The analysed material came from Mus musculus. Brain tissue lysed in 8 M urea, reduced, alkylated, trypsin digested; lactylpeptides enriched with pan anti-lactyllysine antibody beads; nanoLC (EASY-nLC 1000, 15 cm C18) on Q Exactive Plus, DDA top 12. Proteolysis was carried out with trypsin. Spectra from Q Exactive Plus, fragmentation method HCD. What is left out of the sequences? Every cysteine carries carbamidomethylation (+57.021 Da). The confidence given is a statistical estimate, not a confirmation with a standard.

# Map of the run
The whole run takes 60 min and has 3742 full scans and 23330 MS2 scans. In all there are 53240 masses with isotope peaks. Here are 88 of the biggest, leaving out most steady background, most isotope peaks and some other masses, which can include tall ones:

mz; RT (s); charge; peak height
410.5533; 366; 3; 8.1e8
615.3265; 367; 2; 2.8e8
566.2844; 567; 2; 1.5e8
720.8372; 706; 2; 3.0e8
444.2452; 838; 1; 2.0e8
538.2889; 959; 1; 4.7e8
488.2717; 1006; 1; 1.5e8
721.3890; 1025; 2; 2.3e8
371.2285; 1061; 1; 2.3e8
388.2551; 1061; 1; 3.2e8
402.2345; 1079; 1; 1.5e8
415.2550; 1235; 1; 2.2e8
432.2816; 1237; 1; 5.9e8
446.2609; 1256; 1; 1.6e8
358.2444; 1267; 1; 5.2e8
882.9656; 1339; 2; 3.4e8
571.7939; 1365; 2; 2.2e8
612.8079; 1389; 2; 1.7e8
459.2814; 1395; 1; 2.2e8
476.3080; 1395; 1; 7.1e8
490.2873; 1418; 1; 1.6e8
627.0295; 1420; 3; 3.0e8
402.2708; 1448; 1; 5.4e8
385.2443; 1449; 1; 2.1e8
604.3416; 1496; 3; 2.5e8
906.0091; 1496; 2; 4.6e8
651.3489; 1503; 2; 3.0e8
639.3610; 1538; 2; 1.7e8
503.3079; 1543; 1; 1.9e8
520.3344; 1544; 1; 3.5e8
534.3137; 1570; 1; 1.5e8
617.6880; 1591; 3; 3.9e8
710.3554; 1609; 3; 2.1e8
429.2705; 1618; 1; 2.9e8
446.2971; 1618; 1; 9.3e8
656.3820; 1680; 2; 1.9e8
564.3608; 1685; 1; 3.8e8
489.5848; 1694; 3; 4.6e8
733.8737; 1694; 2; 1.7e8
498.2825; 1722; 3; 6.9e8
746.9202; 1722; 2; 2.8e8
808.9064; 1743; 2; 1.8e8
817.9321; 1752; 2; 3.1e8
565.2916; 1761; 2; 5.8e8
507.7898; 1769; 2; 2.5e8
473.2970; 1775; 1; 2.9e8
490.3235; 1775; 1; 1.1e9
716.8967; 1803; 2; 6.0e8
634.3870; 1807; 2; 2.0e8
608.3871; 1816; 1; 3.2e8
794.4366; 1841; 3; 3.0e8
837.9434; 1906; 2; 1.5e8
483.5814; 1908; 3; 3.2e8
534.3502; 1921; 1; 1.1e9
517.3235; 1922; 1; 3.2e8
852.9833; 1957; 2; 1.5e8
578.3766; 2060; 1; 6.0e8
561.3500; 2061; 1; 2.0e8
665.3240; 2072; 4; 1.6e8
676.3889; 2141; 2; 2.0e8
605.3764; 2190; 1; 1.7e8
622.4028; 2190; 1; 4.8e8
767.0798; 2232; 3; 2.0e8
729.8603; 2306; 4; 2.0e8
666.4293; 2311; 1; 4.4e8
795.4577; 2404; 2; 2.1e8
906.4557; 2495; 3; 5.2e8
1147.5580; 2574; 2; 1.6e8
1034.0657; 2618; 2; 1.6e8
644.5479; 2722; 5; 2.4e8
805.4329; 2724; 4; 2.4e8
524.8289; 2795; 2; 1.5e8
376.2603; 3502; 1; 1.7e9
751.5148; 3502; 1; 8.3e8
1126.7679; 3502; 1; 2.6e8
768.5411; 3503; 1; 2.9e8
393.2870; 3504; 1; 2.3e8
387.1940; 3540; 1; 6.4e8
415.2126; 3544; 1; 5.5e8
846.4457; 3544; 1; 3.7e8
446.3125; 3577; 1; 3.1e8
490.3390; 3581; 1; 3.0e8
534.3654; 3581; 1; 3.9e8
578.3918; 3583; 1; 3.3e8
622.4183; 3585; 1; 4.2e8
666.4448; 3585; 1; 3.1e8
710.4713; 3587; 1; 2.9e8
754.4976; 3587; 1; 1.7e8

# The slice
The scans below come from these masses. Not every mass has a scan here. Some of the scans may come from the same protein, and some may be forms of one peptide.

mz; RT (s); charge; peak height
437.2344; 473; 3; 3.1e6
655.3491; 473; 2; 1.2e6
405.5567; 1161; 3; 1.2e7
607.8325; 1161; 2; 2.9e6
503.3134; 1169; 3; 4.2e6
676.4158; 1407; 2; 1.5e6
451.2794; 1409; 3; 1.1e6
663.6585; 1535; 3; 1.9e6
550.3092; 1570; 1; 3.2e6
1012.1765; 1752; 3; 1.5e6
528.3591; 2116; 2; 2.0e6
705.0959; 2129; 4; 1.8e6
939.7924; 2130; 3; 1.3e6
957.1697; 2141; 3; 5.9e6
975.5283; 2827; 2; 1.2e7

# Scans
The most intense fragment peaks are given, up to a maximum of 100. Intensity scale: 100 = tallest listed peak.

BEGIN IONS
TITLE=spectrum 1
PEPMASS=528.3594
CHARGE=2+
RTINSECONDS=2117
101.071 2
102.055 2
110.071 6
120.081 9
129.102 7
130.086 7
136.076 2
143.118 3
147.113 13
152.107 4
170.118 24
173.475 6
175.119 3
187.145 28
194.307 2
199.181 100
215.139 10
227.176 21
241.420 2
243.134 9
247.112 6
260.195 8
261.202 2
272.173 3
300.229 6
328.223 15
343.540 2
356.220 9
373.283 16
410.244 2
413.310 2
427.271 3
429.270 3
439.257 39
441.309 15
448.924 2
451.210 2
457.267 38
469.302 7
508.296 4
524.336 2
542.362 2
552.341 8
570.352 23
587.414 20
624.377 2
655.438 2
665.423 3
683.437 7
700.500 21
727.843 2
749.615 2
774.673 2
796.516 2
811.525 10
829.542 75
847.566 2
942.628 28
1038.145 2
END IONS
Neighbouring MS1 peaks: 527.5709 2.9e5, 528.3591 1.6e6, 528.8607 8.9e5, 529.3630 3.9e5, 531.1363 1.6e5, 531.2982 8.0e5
Identified fragments:
147.113	y1
260.195	y2
373.283	y3
587.414	y4
700.500	y5
829.542	y6
942.628	y7
227.176	b2
356.220	b3
469.302	b4
683.437	b5
796.516	b6
129.102	y1-H2O
130.086	y1-NH3
811.525	y6-H2O
665.423	b5-H2O
199.181	a2
328.223	a3
441.309	a4
655.438	a5
215.139	int(IE-CO)
243.134	int(IE)
439.257	int(EIK(hib)-H2O)
457.267	int(EIK(hib))
570.352	int(IEIK(hib))
102.055	imm E
Suggested sequence: IIEIK(hib)LIK
How sure: 0.90
From: Disks large homolog 4 (Dlg4, Q62108)

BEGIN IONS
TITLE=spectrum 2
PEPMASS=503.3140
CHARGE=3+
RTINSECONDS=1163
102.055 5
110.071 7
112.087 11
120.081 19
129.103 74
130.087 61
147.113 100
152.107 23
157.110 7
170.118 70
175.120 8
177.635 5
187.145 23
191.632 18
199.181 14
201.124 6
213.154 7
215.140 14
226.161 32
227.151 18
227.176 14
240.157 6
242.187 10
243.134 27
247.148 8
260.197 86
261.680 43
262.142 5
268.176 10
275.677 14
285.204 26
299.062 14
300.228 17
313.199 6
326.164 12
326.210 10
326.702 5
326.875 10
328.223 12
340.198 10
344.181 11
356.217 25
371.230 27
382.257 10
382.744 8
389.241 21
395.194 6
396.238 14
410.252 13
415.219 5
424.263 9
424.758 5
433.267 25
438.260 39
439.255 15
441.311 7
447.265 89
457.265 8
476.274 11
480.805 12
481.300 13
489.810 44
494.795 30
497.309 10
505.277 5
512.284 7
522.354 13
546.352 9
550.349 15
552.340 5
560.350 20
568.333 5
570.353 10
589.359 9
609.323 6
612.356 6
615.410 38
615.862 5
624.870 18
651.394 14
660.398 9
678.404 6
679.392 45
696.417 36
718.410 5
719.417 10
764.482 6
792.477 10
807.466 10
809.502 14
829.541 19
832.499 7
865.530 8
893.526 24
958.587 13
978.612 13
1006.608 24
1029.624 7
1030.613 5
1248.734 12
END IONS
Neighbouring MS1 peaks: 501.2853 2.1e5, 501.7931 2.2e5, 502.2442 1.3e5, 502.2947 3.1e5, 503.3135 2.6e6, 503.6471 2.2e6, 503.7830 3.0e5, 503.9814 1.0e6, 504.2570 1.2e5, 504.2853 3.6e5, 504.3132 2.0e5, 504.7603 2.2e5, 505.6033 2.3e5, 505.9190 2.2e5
Identified fragments:
147.113	y1
260.197	y2
389.241	y3
615.410	y5
829.541	y6
958.587	y7
1029.624	y8
285.204	b2
382.257	b3
191.632	b3^2
240.157	b4^2
550.349	b5
275.677	b5^2
679.392	b6
340.198	b6^2
893.526	b7
447.265	b7^2
1006.608	b8
560.350	b9^2
1248.734	b10
624.870	b10^2
129.103	y1-H2O
130.087	y1-NH3
242.187	y2-H2O
371.230	y3-H2O
268.176	b2-NH3
438.260	b7-H2O^2
615.862	b10-H2O^2
522.354	a5
651.394	a6
865.530	a7
978.612	a8
497.309	precursor-H2O^3
199.181	int(II-CO)
215.140	int(IE-CO)
227.176	int(II)
243.134	int(IE)
300.228	int(K(hib)I-CO)
328.223	int(K(hib)I)
344.181	int(EK(hib))
356.217	int(IIE)
395.194	int(PPAE)
415.219	int(AEK(hib))
439.255	int(EK(hib)I-H2O)
441.311	int(K(hib)II)
457.265	int(EK(hib)I)
570.353	int(EK(hib)II)
609.323	int(PPAEK(hib))
102.055	imm E
112.087	imm R-NH3
Suggested sequence: RKPPAEK(hib)IIEIK
How sure: 0.90
From: Disks large homolog 4 (Dlg4, Q62108)

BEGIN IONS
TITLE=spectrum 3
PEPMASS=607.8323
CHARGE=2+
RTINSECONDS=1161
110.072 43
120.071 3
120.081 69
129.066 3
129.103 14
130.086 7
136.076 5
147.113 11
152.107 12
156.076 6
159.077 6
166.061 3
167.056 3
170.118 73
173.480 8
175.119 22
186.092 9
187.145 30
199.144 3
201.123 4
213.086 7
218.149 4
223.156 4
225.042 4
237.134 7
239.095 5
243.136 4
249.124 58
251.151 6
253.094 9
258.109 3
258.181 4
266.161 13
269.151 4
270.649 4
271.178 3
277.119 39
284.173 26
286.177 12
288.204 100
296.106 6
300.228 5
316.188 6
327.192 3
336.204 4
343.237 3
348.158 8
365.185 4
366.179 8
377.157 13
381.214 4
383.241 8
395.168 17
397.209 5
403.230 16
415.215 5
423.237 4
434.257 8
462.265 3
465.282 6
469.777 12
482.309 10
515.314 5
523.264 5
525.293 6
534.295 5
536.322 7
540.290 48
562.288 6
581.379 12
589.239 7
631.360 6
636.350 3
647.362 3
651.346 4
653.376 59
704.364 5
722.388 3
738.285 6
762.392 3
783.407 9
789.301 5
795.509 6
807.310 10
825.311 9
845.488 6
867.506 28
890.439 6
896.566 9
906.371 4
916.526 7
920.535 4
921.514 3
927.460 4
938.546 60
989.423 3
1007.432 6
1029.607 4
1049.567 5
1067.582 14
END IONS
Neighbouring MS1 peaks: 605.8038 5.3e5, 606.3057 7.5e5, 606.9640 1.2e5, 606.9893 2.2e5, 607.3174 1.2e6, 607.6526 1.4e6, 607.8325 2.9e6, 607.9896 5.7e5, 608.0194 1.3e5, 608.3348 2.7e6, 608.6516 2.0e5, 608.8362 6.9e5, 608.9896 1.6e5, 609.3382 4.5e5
Identified fragments:
175.119	y1
288.204	y2
403.230	y3
540.290	y4
270.649	y4^2
653.376	y5
327.192	y5^2
867.506	y6
434.257	y6^2
938.546	y7
469.777	y7^2
1067.582	y8
534.295	y8^2
277.119	b2
348.158	b3
562.288	b4
927.460	b7
271.178	y2-NH3
523.264	y4-NH3
636.350	y5-NH3
920.535	y7-H2O
921.514	y7-NH3
1049.567	y8-H2O
525.293	y8-H2O^2
249.124	a2
223.156	int(IH-CO)
251.151	int(IH)
253.094	int(HD)
258.181	int(AK(hib)-CO)
286.177	int(AK(hib))
366.179	int(IHD)
465.282	int(K(hib)IH)
536.322	int(AK(hib)IH)
110.072	imm H
120.081	imm F
Suggested sequence: FEAK(hib)IHDLR
How sure: 0.90
From: Disks large homolog 4 (Dlg4, Q62108) (or a close relative)

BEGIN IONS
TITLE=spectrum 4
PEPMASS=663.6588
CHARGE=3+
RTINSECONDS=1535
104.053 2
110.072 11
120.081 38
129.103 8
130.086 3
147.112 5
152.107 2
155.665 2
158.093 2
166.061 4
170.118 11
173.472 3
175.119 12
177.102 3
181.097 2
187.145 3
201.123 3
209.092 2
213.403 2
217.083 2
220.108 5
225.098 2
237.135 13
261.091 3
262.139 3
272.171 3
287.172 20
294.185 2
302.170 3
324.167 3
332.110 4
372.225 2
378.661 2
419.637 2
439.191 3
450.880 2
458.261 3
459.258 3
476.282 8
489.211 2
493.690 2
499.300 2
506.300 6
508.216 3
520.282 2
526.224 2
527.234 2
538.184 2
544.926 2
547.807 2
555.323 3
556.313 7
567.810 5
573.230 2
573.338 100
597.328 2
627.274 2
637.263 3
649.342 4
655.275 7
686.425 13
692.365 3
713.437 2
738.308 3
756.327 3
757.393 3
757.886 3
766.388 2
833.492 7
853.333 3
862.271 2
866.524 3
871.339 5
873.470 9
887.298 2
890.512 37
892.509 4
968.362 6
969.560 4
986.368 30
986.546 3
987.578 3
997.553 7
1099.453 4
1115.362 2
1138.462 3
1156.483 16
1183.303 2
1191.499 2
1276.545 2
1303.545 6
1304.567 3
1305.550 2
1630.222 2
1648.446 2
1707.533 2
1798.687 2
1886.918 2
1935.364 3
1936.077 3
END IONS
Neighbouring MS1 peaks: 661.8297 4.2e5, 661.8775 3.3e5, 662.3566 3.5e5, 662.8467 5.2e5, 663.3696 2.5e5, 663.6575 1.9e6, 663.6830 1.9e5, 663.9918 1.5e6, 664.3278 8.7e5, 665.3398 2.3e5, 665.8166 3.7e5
Identified fragments:
175.119	y1
476.282	y3
573.338	y4
287.172	y4^2
686.425	y5
833.492	y6
890.512	y7
237.135	b2
324.167	b3
439.191	b4
526.224	b5
655.275	b6
756.327	b7
378.661	b7^2
871.339	b8
986.368	b9
493.690	b9^2
1099.453	b10
1156.483	b11
1303.545	b12
158.093	y1-NH3
372.225	y2-NH3
459.258	y3-NH3
555.323	y4-H2O
556.313	y4-NH3
873.470	y7-NH3
508.216	b5-H2O
637.263	b6-H2O
738.308	b7-H2O
853.333	b8-H2O
968.362	b9-H2O
1138.462	b11-H2O
627.274	a6
217.083	int(SE)
225.098	int(HS)
302.170	int(SK(hib))
332.110	int(DSE)
110.072	imm H
120.081	imm F
Suggested sequence: VHSDSETDDIGFIPSK(hib)R
How sure: 0.90
From: Disks large homolog 4 (Dlg4, Q62108)

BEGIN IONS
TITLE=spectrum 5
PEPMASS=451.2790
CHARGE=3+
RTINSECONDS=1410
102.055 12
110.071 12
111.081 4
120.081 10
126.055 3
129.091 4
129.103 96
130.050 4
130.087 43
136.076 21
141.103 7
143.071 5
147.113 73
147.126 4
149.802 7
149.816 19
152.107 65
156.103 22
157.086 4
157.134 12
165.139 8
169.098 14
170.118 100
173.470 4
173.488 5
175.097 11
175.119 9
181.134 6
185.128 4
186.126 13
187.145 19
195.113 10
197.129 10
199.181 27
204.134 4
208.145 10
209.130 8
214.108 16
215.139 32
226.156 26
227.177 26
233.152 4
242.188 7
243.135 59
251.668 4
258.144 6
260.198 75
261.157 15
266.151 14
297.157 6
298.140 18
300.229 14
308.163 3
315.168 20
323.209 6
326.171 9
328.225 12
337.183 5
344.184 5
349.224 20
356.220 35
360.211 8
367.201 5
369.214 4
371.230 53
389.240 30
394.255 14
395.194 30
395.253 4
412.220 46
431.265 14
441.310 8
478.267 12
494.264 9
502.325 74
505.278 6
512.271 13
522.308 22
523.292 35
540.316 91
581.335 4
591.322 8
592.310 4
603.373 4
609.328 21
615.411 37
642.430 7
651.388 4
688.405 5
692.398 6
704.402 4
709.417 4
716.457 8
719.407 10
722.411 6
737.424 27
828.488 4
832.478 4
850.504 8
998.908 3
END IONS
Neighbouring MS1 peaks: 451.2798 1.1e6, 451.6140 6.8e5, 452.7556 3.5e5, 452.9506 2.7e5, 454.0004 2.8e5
Compared with scan 2, the neutral mass is about 156.11 Da lighter. The peaks in common include scan 2's y1, y2, y3 and y5. Shifted by that mass, divided by the ion's charge: that scan's b3 to 226.156 (b2 here), b6 to 523.292 (b5 here), b7 to 737.424 (b6 here), b7^2 to 369.214 (b6^2 here), b8 to 850.504 (b7 here).
Identified fragments:
147.113	y1
260.198	y2
389.240	y3
502.325	y4
251.668	y4^2
615.411	y5
226.156	b2
323.209	b3
523.292	b5
737.424	b6
369.214	b6^2
850.504	b7
129.103	y1-H2O
130.087	y1-NH3
242.188	y2-H2O
371.230	y3-H2O
208.145	b2-H2O
209.130	b2-NH3
505.278	b5-H2O
719.407	b6-H2O
360.211	b6-H2O^2
266.151	int(PPA)
298.140	int(PAE)
356.220	int(IIE)
395.194	int(PPAE)
441.310	int(K(hib)II)
512.271	int(PAEK(hib))
609.328	int(PPAEK(hib))
722.411	int(PPAEK(hib)I)
102.055	imm E
Suggested sequence: KPPAEK(hib)IIEIK
How sure: 0.90
From: Disks large homolog 4 (Dlg4, Q62108)

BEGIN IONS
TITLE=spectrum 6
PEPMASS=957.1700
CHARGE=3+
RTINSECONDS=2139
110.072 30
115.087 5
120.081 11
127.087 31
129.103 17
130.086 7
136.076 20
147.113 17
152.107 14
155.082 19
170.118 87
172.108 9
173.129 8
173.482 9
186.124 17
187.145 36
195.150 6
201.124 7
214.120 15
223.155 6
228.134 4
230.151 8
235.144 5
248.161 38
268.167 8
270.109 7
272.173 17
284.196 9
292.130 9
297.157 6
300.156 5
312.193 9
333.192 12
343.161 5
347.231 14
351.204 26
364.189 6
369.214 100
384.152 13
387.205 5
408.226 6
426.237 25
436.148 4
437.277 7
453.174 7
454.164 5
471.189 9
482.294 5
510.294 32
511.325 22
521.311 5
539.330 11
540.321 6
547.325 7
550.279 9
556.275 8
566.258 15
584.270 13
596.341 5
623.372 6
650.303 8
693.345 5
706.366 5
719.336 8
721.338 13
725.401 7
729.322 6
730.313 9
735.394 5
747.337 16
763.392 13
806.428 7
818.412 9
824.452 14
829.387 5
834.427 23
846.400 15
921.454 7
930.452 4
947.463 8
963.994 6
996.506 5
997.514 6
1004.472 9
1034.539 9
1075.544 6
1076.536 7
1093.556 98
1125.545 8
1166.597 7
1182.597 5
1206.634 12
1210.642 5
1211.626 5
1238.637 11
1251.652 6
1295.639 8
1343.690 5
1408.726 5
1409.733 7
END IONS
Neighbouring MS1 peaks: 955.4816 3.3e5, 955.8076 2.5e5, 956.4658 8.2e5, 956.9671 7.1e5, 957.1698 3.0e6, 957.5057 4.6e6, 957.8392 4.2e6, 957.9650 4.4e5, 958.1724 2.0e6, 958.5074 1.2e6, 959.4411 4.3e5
Identified fragments:
147.113	y1
248.161	y2
347.231	y3
510.294	y4
623.372	y5
312.193	y5^2
824.452	y7
996.506	y9
1093.556	y10
1206.634	y11
1343.690	y12
963.994	y19^2
834.427	y25^3
155.082	b2
369.214	b3
426.237	b4
596.341	b6
129.103	y1-H2O
130.086	y1-NH3
230.151	y2-H2O
1075.544	y10-H2O
1076.536	y10-NH3
351.204	b3-H2O
408.226	b4-H2O
521.311	b5-H2O
725.401	b7-H2O
1210.642	b13-NH3
127.087	a2
173.129	int(SI-CO)
201.124	int(SI)
214.120	int(GGV)
228.134	int(GLG)
268.167	int(IPG)
270.109	int(PGD)
292.130	int(GFS)
364.189	int(SIY)
384.152	int(PGDN)
584.270	int(PGDNSI)
110.072	imm H
120.081	imm F
136.076	imm Y
997.514	y9 M+1
Suggested sequence: GPK(hib)GLGFSIAGGVGNQHIPGDNSIYVTK
How sure: 0.90
From: Disks large homolog 4 (Dlg4, Q62108) (or a close relative)

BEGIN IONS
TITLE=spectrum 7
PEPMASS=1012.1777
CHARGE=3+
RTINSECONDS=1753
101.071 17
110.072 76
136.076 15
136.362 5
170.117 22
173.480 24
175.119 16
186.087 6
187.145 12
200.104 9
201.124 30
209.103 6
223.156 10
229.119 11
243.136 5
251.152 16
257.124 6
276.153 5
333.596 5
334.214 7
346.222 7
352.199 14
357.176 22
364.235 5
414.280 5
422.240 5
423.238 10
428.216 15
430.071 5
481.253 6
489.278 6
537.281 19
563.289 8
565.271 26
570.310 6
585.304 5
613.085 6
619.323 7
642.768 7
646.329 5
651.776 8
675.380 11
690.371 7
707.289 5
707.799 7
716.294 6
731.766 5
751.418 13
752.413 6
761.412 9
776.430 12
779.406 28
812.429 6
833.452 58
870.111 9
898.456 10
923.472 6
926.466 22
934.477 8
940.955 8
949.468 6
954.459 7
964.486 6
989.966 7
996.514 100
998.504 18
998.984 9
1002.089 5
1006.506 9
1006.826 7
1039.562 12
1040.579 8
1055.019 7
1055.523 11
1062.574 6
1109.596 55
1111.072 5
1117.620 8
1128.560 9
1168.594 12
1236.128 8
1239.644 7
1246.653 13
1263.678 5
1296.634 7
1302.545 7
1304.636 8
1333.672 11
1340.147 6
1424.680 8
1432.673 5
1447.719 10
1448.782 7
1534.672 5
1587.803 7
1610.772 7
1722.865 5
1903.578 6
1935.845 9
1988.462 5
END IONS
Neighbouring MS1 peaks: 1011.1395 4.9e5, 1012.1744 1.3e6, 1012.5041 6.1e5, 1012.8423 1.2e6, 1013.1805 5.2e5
Identified fragments:
175.119	y1
489.278	y4
675.380	y6
776.430	y7
833.452	y8
996.514	y9
1109.596	y10
1246.653	y11
1333.672	y12
1447.719	y13
1610.772	y14
898.456	y16^2
1055.019	y19^2
1128.560	y20^2
229.119	b2
357.176	b3
428.216	b4
565.271	b5
779.406	b6
926.466	b7
1039.562	b8
1168.594	b9
1239.644	b10
1296.634	b11
1587.803	b13
989.966	y18-NH3^2
954.459	b16-H2O^2
201.124	a2
537.281	a5
1006.506	precursor-NH3^3
186.087	int(GQ)
200.104	int(QA)
209.103	int(AH)
223.156	int(HL-CO)
243.136	int(IE)
251.152	int(HL)
257.124	int(AGQ)
352.199	int(HK(hib))
423.238	int(AHK(hib))
101.071	imm Q
110.072	imm H
136.076	imm Y
1055.523	y19^2 M+1
Suggested sequence: DIQAHK(hib)FIEAGQYNSHLYGTSVQSVR
How sure: 0.90
From: Disks large homolog 4 (Dlg4, Q62108)

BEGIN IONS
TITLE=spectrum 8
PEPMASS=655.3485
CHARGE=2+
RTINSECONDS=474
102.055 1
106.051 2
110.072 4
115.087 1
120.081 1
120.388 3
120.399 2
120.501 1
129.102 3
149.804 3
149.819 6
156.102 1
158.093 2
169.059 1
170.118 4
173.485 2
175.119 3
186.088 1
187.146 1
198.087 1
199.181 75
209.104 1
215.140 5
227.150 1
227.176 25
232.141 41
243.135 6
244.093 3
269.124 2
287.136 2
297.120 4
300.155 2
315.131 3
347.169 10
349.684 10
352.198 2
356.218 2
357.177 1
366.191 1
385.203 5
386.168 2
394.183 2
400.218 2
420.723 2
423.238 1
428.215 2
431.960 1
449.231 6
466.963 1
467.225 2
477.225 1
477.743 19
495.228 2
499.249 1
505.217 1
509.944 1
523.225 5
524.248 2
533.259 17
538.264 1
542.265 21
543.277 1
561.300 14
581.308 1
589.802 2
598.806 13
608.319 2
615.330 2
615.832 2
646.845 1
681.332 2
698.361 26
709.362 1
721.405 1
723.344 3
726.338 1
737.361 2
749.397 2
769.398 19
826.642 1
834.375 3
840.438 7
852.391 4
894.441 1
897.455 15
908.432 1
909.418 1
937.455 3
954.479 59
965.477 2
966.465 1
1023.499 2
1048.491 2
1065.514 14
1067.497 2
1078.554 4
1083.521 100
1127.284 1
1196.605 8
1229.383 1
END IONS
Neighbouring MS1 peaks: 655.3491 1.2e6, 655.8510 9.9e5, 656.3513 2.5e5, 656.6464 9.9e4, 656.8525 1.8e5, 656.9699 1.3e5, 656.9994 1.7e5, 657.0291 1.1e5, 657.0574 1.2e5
Identified fragments:
175.119	y1
232.141	y2
347.169	y3
561.300	y4
698.361	y5
769.398	y6
385.203	y6^2
840.438	y7
420.723	y7^2
897.455	y8
449.231	y8^2
954.479	y9
477.743	y9^2
1083.521	y10
542.265	y10^2
1196.605	y11
598.806	y11^2
227.176	b2
356.218	b3
749.397	b8
1078.554	b10
158.093	y1-NH3
681.332	y5-NH3
937.455	y9-NH3
1065.514	y10-H2O
533.259	y10-H2O^2
589.802	y11-H2O^2
199.181	a2
721.405	a8
186.088	int(GGA)
209.104	int(AH)
215.140	int(IE-CO)
243.135	int(IE)
244.093	int(EGG)
300.155	int(IEG)
315.131	int(EGGA)
352.198	int(HK(hib))
357.177	int(IEGG)
423.238	int(AHK(hib))
467.225	int(HK(hib)D)
524.248	int(HK(hib)DG)
538.264	int(AHK(hib)D)
102.055	imm E
110.072	imm H
Suggested sequence: IIEGGAAHK(hib)DGR
How sure: 0.90
From: Disks large homolog 4 (Dlg4, Q62108)

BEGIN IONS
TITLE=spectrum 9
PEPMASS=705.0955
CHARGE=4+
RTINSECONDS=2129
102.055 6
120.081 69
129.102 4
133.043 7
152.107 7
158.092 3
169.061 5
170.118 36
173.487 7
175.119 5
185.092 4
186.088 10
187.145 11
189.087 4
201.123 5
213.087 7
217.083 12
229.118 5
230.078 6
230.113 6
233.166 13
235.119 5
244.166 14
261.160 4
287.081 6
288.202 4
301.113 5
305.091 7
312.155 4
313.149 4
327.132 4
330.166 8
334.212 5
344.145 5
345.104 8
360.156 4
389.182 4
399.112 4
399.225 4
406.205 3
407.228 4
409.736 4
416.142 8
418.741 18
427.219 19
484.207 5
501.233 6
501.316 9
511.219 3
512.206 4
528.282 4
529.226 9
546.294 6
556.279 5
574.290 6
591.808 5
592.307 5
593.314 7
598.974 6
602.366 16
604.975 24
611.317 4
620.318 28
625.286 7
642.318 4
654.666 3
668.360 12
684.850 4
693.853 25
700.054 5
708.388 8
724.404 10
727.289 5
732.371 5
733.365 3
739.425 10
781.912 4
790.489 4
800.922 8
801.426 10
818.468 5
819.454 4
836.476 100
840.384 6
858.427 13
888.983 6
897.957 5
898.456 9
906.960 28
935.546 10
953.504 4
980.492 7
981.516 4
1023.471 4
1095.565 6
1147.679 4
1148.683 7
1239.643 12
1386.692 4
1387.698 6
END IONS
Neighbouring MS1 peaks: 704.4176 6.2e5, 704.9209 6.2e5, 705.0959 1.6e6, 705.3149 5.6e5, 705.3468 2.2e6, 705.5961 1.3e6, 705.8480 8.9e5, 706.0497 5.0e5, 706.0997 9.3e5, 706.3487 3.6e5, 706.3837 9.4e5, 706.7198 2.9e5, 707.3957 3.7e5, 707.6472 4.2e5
Identified fragments:
244.166	y2
501.316	y4
602.366	y5
739.425	y6
836.476	y7
418.741	y7^2
935.546	y8
1095.565	y9
591.808	y10^2
1239.643	y11
620.318	y11^2
1386.692	y12
693.853	y12^2
800.922	y13^2
858.427	y14^2
906.960	y15^2
604.975	y15^3
980.492	y16^2
186.088	b2
301.113	b3
416.142	b4
529.226	b5
642.318	b6
129.102	y1-H2O
818.468	y7-H2O
819.454	y7-NH3
409.736	y7-H2O^2
611.317	y11-H2O^2
684.850	y12-H2O^2
897.957	y15-H2O^2
169.061	b2-NH3
399.112	b4-NH3
511.219	b5-H2O
512.206	b5-NH3
625.286	b6-NH3
840.384	b8-H2O
158.092	a2
501.233	a5
185.092	int(PD-CO)
189.087	int(SE-CO)
201.123	int(LS)
213.087	int(PD)
217.083	int(SE)
229.118	int(DL)
230.078	int(ND)
235.119	int(PH)
287.081	int(GSC-H2O)
305.091	int(GSC)
330.166	int(DK(hib))
344.145	int(DDL)
345.104	int(NDD)
360.156	int(FPD)
427.219	int(PDK(hib))
574.290	int(FPDK(hib))
593.314	int(PHTTR)
102.055	imm E
120.081	imm F
133.043	imm C(cam)
592.307	y10^2 M+1
801.426	y13^2 M+1
898.456	y15-H2O^2 M+1
1387.698	y12 M+1
Suggested sequence: ANDDLLSEFPDK(hib)FGSCVPHTTRPK
How sure: 0.90
From: Disks large homolog 4 (Dlg4, Q62108)

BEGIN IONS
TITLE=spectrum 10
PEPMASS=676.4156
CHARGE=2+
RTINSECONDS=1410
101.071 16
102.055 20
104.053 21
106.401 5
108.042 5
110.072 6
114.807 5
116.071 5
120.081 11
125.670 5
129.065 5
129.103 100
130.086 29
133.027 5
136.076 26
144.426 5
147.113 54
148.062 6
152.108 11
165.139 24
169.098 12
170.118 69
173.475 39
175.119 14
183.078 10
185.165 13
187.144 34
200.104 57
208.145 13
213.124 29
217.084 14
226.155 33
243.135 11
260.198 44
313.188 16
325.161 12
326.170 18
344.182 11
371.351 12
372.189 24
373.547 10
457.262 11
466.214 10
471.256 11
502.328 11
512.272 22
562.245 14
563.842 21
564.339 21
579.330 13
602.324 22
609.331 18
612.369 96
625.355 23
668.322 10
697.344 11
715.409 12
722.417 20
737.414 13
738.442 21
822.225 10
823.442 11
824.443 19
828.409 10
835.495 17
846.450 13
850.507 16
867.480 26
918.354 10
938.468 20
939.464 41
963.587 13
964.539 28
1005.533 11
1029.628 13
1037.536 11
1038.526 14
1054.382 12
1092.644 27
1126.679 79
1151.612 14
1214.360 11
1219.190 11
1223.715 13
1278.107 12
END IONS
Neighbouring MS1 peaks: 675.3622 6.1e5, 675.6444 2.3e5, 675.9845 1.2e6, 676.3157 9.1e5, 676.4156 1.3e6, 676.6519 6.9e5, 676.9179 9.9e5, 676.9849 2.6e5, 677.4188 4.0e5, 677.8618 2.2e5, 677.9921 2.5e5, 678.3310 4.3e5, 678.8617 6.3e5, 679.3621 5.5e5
Same neutral mass as scan 5, in a different charge state and at about the same time. Recurring here: that scan's b2, b6, b7, y1, y2 and y4.
Identified fragments:
147.113	y1
260.198	y2
502.328	y4
1029.628	y8
1126.679	y9
563.842	y9^2
1223.715	y10
612.369	y10^2
226.155	b2
737.414	b6
850.507	b7
963.587	b8
1092.644	b9
129.103	y1-H2O
130.086	y1-NH3
208.145	b2-H2O
512.272	int(PAEK(hib))
609.331	int(PPAEK(hib))
625.355	int(PAEK(hib)I)
738.442	int(PAEK(hib)II)
102.055	imm E
564.339	y9^2 M+1
Suggested sequence: KPPAEK(hib)IIEIK
How sure: 0.75
From: Disks large homolog 4 (Dlg4, Q62108), if the peptide is right

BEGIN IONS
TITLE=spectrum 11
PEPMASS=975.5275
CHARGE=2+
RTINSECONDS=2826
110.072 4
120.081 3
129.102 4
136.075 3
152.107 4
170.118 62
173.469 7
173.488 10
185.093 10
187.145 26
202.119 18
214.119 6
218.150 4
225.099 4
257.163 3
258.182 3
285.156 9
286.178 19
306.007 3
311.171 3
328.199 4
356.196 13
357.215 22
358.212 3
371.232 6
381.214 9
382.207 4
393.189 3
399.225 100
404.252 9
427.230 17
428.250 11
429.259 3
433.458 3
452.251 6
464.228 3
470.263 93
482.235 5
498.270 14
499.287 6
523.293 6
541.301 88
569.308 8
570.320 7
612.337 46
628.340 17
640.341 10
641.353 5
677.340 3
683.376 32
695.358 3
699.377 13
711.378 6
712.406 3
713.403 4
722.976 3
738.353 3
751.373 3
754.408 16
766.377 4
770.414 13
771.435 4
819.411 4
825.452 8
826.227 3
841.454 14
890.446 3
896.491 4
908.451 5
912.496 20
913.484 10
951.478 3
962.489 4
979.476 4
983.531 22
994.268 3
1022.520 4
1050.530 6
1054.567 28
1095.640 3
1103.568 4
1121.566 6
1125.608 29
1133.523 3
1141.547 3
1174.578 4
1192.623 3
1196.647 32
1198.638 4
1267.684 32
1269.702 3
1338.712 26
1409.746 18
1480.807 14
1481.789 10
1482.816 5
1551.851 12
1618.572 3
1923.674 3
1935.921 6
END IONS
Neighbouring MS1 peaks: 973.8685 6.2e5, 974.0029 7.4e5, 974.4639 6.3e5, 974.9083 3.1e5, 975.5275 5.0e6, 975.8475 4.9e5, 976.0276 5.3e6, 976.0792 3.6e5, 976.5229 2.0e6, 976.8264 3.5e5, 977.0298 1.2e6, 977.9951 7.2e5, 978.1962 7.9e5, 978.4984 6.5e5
Identified fragments: nothing assigned
Suggested sequence: no reliable match

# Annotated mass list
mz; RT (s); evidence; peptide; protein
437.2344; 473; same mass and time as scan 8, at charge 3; IIEGGAAHK(hib)DGR; Dlg4
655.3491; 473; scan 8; IIEGGAAHK(hib)DGR; Dlg4
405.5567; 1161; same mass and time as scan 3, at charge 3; FEAK(hib)IHDLR; Dlg4 (or a close relative)
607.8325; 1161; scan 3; FEAK(hib)IHDLR; Dlg4 (or a close relative)
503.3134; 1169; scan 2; RKPPAEK(hib)IIEIK; Dlg4
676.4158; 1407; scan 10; KPPAEK(hib)IIEIK (uncertain); Dlg4, if the peptide is right
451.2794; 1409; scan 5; KPPAEK(hib)IIEIK; Dlg4
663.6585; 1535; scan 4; VHSDSETDDIGFIPSK(hib)R; Dlg4
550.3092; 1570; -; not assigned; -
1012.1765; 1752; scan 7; DIQAHK(hib)FIEAGQYNSHLYGTSVQSVR; Dlg4
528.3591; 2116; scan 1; IIEIK(hib)LIK; Dlg4
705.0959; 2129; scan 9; ANDDLLSEFPDK(hib)FGSCVPHTTRPK; Dlg4
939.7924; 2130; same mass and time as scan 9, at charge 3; ANDDLLSEFPDK(hib)FGSCVPHTTRPK; Dlg4
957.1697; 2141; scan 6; GPK(hib)GLGFSIAGGVGNQHIPGDNSIYVTK; Dlg4 (or a close relative)
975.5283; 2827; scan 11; not assigned; -

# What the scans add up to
- Scans 1, 2, 3, 4, 5, 6, 7, 8 and 9: 9 peptides of Disks large homolog 4 (Dlg4, Q62108). These scans cover residues 151-205, 400-408, 476-492, 547-570 and 592-617 of its 724 residues. 2 of the peptides could also come from a close relative. Scan 10 may belong here too.